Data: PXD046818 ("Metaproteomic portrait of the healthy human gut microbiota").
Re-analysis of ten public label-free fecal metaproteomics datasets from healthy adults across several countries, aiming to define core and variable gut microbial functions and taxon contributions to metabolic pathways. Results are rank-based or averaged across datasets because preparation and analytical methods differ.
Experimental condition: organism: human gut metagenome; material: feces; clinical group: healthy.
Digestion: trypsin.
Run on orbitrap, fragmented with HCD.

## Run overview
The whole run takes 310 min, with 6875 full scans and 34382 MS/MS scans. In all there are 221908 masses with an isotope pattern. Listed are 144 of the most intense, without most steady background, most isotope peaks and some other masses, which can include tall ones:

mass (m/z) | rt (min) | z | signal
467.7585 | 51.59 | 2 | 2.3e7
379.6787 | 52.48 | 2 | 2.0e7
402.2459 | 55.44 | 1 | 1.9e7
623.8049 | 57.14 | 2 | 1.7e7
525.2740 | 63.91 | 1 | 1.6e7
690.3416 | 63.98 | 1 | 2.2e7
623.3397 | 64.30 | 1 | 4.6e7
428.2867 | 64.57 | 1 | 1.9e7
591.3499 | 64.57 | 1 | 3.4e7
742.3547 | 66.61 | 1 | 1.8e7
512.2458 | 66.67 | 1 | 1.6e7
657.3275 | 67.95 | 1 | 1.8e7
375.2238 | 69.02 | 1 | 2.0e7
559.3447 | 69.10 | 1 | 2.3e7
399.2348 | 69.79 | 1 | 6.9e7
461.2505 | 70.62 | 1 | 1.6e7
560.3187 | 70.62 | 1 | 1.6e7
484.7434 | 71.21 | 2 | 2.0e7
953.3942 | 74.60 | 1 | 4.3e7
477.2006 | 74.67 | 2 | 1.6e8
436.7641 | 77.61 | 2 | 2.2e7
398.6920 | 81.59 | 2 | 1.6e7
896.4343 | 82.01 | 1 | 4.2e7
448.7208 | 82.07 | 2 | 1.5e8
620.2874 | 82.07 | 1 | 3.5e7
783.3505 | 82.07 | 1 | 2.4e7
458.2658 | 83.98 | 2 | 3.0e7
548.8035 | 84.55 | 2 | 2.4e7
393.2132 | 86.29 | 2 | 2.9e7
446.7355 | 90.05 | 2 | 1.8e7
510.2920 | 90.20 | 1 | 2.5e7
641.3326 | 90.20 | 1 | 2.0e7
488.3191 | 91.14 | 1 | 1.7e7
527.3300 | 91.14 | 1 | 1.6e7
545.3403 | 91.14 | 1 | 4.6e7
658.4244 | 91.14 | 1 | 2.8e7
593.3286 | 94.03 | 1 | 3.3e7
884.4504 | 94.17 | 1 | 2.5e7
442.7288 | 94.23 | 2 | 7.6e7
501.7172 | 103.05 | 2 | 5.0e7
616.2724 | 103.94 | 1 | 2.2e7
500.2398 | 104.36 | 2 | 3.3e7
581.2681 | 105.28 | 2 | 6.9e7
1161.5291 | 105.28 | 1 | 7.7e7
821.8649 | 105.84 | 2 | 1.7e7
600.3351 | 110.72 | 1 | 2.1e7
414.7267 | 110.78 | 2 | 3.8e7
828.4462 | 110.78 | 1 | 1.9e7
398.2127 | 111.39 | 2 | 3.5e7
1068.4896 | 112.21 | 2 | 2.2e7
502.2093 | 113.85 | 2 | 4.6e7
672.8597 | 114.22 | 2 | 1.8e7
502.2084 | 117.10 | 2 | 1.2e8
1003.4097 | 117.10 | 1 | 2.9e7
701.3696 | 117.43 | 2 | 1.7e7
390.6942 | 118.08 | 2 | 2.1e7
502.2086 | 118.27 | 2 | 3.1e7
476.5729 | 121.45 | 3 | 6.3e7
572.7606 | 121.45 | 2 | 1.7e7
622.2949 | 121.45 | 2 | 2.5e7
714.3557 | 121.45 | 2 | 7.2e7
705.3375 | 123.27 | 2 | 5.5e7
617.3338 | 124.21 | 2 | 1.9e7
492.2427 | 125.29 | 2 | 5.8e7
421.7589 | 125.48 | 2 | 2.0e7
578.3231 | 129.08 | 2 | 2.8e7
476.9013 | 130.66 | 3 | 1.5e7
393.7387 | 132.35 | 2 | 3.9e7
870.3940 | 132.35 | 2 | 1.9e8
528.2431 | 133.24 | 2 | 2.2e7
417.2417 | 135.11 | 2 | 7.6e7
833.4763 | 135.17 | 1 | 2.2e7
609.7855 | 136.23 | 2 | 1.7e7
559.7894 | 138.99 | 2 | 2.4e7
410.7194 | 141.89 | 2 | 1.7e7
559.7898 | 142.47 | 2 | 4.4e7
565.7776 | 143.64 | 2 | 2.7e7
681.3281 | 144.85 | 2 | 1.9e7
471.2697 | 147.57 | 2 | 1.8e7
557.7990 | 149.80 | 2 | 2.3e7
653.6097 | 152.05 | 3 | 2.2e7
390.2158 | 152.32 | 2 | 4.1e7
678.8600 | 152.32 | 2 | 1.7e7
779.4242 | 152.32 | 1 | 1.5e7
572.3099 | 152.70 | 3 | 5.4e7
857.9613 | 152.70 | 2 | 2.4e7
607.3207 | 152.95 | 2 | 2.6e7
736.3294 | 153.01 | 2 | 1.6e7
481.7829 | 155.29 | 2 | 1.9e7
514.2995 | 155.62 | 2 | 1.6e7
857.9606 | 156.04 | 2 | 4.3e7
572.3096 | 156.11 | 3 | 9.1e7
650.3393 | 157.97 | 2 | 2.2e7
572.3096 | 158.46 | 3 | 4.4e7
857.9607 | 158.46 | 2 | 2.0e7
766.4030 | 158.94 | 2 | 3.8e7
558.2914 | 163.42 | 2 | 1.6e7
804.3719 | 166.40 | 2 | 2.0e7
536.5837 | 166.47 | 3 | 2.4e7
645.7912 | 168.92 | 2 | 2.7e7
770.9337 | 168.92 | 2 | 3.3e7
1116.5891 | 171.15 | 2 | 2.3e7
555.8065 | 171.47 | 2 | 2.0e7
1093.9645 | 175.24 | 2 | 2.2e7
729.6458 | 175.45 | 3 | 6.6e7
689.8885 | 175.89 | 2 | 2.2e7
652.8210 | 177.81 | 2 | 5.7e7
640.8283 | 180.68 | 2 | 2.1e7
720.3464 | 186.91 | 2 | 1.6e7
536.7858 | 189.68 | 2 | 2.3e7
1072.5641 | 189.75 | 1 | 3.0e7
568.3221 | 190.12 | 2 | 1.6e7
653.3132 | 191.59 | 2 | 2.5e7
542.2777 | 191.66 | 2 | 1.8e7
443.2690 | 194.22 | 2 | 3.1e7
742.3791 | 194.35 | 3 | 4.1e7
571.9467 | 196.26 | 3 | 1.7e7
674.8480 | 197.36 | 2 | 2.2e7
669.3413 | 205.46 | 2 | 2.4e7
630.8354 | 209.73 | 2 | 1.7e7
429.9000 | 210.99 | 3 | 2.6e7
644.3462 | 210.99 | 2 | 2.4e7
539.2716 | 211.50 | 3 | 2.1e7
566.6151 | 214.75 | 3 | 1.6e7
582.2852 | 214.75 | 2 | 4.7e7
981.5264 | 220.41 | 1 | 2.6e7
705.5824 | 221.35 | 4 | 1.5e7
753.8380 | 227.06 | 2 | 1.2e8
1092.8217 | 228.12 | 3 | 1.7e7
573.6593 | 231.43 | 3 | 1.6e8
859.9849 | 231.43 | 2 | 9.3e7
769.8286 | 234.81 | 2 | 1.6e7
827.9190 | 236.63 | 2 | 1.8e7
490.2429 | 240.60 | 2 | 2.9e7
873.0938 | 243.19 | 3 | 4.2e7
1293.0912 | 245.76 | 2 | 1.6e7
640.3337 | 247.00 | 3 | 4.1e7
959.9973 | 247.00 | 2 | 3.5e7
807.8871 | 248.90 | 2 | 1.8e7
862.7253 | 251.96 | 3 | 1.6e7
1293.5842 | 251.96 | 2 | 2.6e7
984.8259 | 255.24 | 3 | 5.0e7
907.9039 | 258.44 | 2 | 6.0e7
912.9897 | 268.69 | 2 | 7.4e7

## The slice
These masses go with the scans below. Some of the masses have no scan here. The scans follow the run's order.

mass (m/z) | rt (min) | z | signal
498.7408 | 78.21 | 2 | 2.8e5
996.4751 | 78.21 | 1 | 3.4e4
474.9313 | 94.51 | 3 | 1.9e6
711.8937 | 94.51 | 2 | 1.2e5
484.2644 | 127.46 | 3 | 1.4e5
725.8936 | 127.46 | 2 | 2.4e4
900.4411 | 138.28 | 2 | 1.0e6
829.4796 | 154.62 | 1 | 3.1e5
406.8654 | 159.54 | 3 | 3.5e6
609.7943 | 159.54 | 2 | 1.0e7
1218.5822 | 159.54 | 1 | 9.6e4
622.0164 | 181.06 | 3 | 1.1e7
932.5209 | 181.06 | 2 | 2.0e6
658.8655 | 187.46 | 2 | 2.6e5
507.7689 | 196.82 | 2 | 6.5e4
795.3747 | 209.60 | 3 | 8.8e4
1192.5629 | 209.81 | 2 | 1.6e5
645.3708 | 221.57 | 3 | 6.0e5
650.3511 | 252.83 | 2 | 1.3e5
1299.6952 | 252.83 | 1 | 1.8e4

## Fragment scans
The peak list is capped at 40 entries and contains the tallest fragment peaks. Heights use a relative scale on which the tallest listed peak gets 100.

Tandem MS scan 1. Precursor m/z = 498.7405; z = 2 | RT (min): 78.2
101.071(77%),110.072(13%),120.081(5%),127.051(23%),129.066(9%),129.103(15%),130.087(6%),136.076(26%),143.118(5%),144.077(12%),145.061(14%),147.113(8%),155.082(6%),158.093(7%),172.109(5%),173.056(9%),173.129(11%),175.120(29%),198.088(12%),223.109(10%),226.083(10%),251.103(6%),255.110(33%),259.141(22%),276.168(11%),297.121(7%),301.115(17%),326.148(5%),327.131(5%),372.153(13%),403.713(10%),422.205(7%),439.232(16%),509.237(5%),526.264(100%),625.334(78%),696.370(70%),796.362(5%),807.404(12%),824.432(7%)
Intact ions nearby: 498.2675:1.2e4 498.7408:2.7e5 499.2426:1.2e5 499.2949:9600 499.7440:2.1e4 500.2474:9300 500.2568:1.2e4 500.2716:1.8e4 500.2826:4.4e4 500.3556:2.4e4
Hits:
1) (fo)-GSQAVSYTR (prob. 85%)
2) GS(fo)QAVSYTR (prob. 5%)
Same sequence; the site is what is uncertain.
Marked peaks, taking the likeliest candidate: 101.071: Imm-Q | 136.076: Imm-Y | 145.061: a2+ | 158.093: y1-NH3+ | 173.056: b2+ | 175.120: y1+ | 223.109: int. SY-CO | 251.103: int. SY | 259.141: y2-NH3+ | 276.168: y2+ | 301.115: b3+ | 372.153: b4+ | 403.713: y7-H2O++ | 422.205: y3-NH3+ | 439.232: y3+ | 509.237: y4-NH3+ | 526.264: y4+ | 625.334: y5+ | 696.370: y6+ | 807.404: y7-NH3+ | 824.432: y7+

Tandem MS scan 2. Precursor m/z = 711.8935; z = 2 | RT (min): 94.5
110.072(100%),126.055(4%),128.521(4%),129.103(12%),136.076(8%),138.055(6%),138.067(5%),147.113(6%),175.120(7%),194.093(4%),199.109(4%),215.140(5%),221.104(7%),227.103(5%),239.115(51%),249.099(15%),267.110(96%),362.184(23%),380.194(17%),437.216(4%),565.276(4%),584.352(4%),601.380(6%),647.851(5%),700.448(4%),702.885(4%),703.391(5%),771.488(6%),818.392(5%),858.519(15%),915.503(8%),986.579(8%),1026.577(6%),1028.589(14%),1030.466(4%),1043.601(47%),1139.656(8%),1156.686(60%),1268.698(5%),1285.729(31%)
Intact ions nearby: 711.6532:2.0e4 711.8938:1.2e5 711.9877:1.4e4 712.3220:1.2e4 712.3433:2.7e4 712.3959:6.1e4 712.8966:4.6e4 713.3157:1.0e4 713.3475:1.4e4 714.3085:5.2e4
Hits:
1) HEIGQSAVNALRK (prob. 99%)
Marked peaks: 110.072: Imm-H | 129.103: y1-H2O+ | 147.113: y1+ | 239.115: a2+ | 249.099: b2-H2O+ | 267.110: b2+ | 362.184: b3-H2O+ | 380.194: b3+ | 437.216: b4+ | 565.276: b5+ | 584.352: y5-NH3+ | 601.380: y5+ | 700.448: y6+ | 702.885: precursor-H2O++ | 703.391: precursor-H2O++ M+1 | 771.488: y7+ | 858.519: y8+ | 986.579: y9+ | 1026.577: y10-NH3+ | 1043.601: y10+ | 1139.656: y11-NH3+ | 1156.686: y11+ | 1268.698: y12-NH3+ | 1285.729: y12+

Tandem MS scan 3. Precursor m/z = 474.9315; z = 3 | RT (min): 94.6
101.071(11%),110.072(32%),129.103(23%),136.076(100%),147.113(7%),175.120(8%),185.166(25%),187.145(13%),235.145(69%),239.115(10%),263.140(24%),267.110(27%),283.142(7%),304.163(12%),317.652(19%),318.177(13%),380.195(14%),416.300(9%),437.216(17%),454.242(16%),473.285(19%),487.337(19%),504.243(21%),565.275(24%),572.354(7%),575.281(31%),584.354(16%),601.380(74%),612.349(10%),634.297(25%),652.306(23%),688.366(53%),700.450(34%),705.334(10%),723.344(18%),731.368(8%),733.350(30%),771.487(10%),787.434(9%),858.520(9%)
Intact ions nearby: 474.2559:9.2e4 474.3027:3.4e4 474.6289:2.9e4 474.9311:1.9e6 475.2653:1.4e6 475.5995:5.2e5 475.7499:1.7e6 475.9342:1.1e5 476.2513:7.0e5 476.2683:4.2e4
Same neutral mass as scan 2, in a different charge state and at about the same time. The peaks in common include that scan's b3+, b4+, b5+, y1+, y5+, y6+, y7+ and y8+.
Hits:
1) HEIGQSAVNALRK (prob. 99%)
Marked peaks: 101.071: Imm-Q | 110.072: Imm-H | 129.103: y1-H2O+ | 147.113: y1+ | 239.115: a2+ | 267.110: b2+ | 283.142: b5++ | 317.652: b6-H2O++ | 380.195: b3+ | 416.300: y3+ | 437.216: b4+ | 487.337: y4+ | 565.275: b5+ | 584.354: y5-NH3+ | 601.380: y5+ | 634.297: b6-H2O+ | 652.306: b6+ | 700.450: y6+ | 705.334: b7-H2O+ | 723.344: b7+ | 771.487: y7+ | 858.520: y8+
Probable second peptide in the scan: YVLAGEGNK [z=2] - 263.140: b2+ | 318.177: y3+ | 504.243: y5+ | 575.281: y6+ | 688.366: y7+ | 787.434: y8+

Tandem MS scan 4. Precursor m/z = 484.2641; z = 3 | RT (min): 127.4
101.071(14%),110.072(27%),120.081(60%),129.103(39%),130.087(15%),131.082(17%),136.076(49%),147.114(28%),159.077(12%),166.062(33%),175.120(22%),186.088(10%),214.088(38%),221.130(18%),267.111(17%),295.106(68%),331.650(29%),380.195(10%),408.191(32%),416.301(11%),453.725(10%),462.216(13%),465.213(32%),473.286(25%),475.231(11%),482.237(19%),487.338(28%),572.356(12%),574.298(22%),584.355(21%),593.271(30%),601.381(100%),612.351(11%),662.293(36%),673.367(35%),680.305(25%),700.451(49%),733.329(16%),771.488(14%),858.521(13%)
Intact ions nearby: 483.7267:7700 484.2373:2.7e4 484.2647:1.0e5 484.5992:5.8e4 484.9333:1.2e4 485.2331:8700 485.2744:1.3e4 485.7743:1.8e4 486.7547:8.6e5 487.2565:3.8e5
Relative to scan 3, the neutral mass is about 28.00 Da heavier. The peaks in common include scan 3's y1+, y3+, y4+, y5+, y6+, y7+ and y8+. Shifted by that mass: that scan's b2+ to 295.106, b3+ to 408.191, b4+ to 465.213, b5+ to 593.271, b6+ to 680.305.
Hits:
1) (fo)-HEIGQSAVNALRK (prob. 85%)
2) something else (prob. 15%)
Marked peaks: 101.071: Imm-Q | 110.072: Imm-H | 129.103: y1-H2O+ | 130.087: y1-NH3+ | 131.082: int. SA-CO | 147.114: y1+ | 159.077: int. SA | 166.062: b1+ | 186.088: int. GQ | 267.111: a2+ | 295.106: b2+ | 331.650: b6-H2O++ | 380.195: a3+ | 408.191: b3+ | 416.301: y3+ | 465.213: b4+ | 487.338: y4+ | 584.355: y5-NH3+ | 593.271: b5+ | 601.381: y5+ | 662.293: b6-H2O+ | 680.305: b6+ | 700.451: y6+ | 733.329: b7-H2O+ | 771.488: y7+ | 858.521: y8+

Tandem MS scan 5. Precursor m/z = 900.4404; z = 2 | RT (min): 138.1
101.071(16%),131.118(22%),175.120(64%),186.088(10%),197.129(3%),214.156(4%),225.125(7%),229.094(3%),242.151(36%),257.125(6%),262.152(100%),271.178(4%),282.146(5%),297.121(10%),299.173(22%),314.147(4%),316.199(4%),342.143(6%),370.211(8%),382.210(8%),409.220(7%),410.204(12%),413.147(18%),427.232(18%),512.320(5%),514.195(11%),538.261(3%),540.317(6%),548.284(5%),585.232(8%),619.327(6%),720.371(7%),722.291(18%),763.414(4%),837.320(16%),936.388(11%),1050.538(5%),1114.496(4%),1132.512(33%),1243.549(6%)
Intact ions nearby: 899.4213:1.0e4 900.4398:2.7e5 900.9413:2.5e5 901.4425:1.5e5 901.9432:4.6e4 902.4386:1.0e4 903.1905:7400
Hits: no confident match

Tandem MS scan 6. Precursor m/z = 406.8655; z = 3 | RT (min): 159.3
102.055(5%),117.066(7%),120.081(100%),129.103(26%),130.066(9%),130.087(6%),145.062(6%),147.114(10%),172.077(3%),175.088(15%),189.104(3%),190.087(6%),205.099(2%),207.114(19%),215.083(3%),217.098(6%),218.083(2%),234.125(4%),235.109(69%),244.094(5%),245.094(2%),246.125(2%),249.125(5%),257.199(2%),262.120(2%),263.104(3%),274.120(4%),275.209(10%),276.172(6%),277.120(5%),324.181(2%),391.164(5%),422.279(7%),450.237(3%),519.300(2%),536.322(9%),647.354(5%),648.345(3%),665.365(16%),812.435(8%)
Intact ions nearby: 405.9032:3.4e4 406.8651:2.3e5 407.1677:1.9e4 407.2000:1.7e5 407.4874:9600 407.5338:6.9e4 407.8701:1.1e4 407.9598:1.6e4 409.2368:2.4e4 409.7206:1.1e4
Hits:
1) DFGSFENFKK (prob. 99%)
Marked peaks: 102.055: Imm-E | 117.066: int. GS-CO | 120.081: Imm-F | 129.103: y1-H2O+ | 130.087: y1-NH3+ | 145.062: int. GS | 147.114: y1+ | 205.099: int. FG | 234.125: int. NF-CO | 235.109: a2+ | 244.094: int. EN | 245.094: b2-H2O+ | 249.125: int. FE-CO | 257.199: y2-H2O+ | 262.120: int. NF | 263.104: b2+ | 275.209: y2+ | 276.172: int. FK | 277.120: int. FE | 324.181: y5-H2O++ | 391.164: int. FEN | 422.279: y3+ | 450.237: y7++ | 519.300: y4-NH3+ | 536.322: y4+ | 647.354: y5-H2O+ | 648.345: y5-NH3+ | 665.365: y5+ | 812.435: y6+

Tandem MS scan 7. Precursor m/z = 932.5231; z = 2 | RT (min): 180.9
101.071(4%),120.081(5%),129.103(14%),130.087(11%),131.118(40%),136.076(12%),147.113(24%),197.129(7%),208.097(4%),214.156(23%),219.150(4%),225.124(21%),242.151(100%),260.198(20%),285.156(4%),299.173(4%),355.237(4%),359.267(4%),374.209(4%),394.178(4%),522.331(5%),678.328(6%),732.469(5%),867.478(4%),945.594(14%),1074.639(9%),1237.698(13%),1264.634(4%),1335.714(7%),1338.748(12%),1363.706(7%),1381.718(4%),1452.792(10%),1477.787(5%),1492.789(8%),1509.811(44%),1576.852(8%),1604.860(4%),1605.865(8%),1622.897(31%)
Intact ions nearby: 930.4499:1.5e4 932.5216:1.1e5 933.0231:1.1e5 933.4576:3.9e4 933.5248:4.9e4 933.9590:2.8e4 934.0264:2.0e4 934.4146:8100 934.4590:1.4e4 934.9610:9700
Hits:
1) IQIGNTYEGRPIYVLK (prob. 99%)
Marked peaks: 101.071: Imm-Q | 129.103: y1-H2O+ | 130.087: y1-NH3+ | 136.076: Imm-Y | 147.113: y1+ | 214.156: a2+ | 225.124: b2-NH3+ | 242.151: b2+ | 260.198: y2+ | 285.156: int. IGN | 299.173: int. QIG | 355.237: b3+ | 359.267: y3+ | 374.209: int. PIY | 522.331: y4+ | 732.469: y6+ | 945.594: y8+ | 1074.639: y9+ | 1237.698: y10+ | 1338.748: y11+ | 1452.792: y12+ | 1492.789: y13-NH3+ | 1509.811: y13+ | 1576.852: a14+ | 1604.860: b14+ | 1605.865: y14-NH3+ | 1622.897: y14+

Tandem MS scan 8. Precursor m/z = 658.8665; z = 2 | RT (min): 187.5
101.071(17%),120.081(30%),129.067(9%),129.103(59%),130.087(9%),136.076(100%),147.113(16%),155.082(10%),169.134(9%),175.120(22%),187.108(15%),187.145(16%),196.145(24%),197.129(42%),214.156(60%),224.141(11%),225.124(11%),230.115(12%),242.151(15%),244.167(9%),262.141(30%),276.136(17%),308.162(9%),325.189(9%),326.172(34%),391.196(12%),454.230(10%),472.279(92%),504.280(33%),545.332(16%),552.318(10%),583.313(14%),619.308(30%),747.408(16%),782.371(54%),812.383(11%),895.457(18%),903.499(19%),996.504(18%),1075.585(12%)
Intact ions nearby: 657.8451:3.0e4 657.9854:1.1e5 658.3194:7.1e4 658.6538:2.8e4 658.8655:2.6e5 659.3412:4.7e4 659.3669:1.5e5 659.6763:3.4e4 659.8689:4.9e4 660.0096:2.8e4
Hits:
1) QLTAGVFQPLDK (prob. 99%)
Marked peaks: 101.071: a1+ | 120.081: Imm-F | 129.067: int. AG | 129.103: y1-H2O+ | 130.087: y1-NH3+ | 147.113: y1+ | 214.156: a2+ | 224.141: b2-H2O+ | 225.124: b2-NH3+ | 230.115: int. TAG | 242.151: b2+ | 262.141: y2+ | 276.136: int. FQ | 325.189: b3-H2O+ | 326.172: b3-NH3+ | 454.230: b5-NH3+ | 472.279: y4+ | 552.318: b6-H2O+ | 583.313: y5-NH3+ | 747.408: y6+ | 903.499: y8+ | 1075.585: y10+
Probable second peptide in the scan: LKDGEDPGYTLYDLSER [z=3] - 175.120: y1+ | 391.196: y3+ | 504.280: y4+ | 619.308: y5+ | 782.371: y6+ | 812.383: b8+ | 895.457: y7+ | 996.504: y8+

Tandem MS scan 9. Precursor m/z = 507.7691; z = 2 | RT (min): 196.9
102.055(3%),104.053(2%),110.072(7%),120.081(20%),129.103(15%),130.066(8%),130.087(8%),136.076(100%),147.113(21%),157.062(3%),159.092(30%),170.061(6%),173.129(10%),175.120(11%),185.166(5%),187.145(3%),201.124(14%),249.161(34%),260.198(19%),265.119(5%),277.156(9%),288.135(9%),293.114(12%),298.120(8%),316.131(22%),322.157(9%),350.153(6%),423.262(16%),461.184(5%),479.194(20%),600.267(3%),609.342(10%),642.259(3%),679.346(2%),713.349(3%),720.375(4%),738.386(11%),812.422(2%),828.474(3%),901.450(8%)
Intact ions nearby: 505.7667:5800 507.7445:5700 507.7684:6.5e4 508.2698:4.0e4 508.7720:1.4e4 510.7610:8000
Hits:
1) LYEWYLK (prob. 95%)
Marked peaks: 102.055: Imm-E | 129.103: y1-H2O+ | 130.087: y1-NH3+ | 136.076: Imm-Y | 147.113: y1+ | 159.092: Imm-W | 249.161: a2+ | 260.198: y2+ | 265.119: int. YE-CO | 277.156: b2+ | 288.135: int. EW-CO | 293.114: int. YE | 298.120: int. EW-H2O | 316.131: int. EW | 322.157: int. WY-CO | 350.153: int. WY | 423.262: y3+ | 461.184: int. YEW-H2O | 479.194: int. YEW | 609.342: y4+ | 642.259: int. YEWY | 720.375: y5-H2O+ | 738.386: y5+ | 901.450: y6+

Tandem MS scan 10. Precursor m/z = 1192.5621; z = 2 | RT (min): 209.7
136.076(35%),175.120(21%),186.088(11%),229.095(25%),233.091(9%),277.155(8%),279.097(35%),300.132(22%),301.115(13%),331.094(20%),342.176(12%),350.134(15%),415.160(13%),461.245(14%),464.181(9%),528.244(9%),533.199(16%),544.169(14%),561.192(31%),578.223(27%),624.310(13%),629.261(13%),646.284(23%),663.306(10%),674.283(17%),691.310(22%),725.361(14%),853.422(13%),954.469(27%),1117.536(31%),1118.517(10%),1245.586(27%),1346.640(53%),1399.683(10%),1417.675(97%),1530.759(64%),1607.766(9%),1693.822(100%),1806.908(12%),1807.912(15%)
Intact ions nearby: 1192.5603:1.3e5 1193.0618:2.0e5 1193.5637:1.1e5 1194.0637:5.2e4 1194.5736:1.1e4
Hits:
1) YDANNIYLATQYTQTYNATR (prob. 99%)
Marked peaks: 136.076: Imm-Y | 175.120: y1+ | 186.088: int. AN | 229.095: int. NN | 277.155: int. IY | 279.097: b2+ | 300.132: int. ANN | 301.115: int. DAN | 342.176: int. NNI | 350.134: b3+ | 415.160: int. DANN | 461.245: y4+ | 464.181: b4+ | 561.192: b5-NH3+ | 578.223: b5+ | 624.310: y5+ | 674.283: b6-NH3+ | 691.310: b6+ | 725.361: y6+ | 853.422: y7+ | 954.469: y8+ | 1117.536: y9+ | 1245.586: y10+ | 1346.640: y11+ | 1399.683: y12-H2O+ | 1417.675: y12+ | 1530.759: y13+ | 1693.822: y14+ | 1806.908: y15+ | 1807.912: y15+ M+1

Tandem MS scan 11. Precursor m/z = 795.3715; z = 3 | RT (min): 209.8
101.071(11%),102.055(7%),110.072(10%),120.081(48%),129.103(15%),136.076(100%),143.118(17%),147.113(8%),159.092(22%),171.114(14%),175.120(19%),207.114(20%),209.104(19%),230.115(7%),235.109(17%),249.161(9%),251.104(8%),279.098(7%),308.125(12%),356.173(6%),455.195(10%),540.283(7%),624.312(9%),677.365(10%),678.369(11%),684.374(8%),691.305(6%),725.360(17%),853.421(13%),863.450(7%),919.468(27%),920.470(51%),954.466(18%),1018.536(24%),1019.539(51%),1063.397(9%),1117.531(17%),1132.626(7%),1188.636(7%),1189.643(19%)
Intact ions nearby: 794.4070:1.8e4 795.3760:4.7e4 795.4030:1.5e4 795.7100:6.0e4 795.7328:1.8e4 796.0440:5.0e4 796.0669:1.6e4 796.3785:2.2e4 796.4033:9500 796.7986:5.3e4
Same neutral mass as scan 10, at another charge and at about the same time. Shared peaks include that scan's b2+, b6+, y1+, y5+, y6+, y7+, y8+ and y9+.
Hits:
1) YDANNIYLATQYTQTYNATR (prob. 90%)
Marked peaks: 101.071: Imm-Q | 136.076: Imm-Y | 175.120: y1+ | 251.104: a2+ | 279.098: b2+ | 624.312: y5+ | 691.305: b6+ | 725.360: y6+ | 853.421: y7+ | 954.466: y8+ | 1117.531: y9+

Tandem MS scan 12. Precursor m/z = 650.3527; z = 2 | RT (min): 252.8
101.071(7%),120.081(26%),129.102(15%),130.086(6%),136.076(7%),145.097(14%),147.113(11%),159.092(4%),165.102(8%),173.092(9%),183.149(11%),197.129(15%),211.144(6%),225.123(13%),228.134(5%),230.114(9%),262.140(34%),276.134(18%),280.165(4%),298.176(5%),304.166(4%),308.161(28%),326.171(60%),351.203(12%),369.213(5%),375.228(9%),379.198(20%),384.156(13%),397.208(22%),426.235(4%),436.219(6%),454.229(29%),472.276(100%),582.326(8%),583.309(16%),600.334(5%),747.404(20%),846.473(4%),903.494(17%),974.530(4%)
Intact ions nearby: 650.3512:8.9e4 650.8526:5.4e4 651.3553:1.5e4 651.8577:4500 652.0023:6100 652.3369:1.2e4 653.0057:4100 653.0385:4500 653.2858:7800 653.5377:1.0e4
Against scan 8, this peptide measures about 17.03 Da lighter. Shared peaks include scan 8's y1+, y2+, y4+, y6+ and y8+. Shifted by that mass: scan 8's b2+ to 225.123.
Hits:
1) (pyro)-QLTAGVFQPLDK (prob. 99%)
Marked peaks: 101.071: Imm-Q | 120.081: Imm-F | 129.102: y1-H2O+ | 130.086: y1-NH3+ | 145.097: int. TA-CO | 147.113: y1+ | 173.092: int. TA | 183.149: int. PL-CO | 197.129: a2+ | 211.144: int. PL | 225.123: b2+ | 228.134: int. AGV | 230.114: int. TAG | 262.140: y2+ | 276.134: int. FQ | 298.176: a3+ | 304.166: int. GVF | 308.161: b3-H2O+ | 326.171: b3+ | 369.213: a4+ | 375.228: y3+ | 379.198: b4-H2O+ | 397.208: b4+ | 426.235: a5+ | 436.219: b5-H2O+ | 454.229: b5+ | 472.276: y4+ | 582.326: y5-H2O+ | 583.309: y5-NH3+ | 600.334: y5+ | 747.404: y6+ | 846.473: y7+ | 903.494: y8+ | 974.530: y9+

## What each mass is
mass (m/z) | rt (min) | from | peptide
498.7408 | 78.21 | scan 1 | (fo)-GSQAVSYTR (site uncertain)
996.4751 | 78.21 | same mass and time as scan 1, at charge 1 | (fo)-GSQAVSYTR (site uncertain)
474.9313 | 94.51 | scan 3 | HEIGQSAVNALRK
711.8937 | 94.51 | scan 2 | HEIGQSAVNALRK
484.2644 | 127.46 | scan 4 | (fo)-HEIGQSAVNALRK
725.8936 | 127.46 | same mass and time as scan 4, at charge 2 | (fo)-HEIGQSAVNALRK
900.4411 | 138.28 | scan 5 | no label
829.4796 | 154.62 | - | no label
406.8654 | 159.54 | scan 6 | DFGSFENFKK
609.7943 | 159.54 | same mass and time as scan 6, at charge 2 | DFGSFENFKK
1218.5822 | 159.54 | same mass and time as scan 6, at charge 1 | DFGSFENFKK
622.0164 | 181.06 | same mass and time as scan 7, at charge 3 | IQIGNTYEGRPIYVLK
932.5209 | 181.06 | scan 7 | IQIGNTYEGRPIYVLK
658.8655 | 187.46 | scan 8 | QLTAGVFQPLDK
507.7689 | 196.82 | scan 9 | LYEWYLK
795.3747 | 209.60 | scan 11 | YDANNIYLATQYTQTYNATR
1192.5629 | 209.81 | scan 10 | YDANNIYLATQYTQTYNATR
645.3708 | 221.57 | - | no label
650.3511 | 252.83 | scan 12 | (pyro)-QLTAGVFQPLDK
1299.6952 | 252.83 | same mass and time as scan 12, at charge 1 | (pyro)-QLTAGVFQPLDK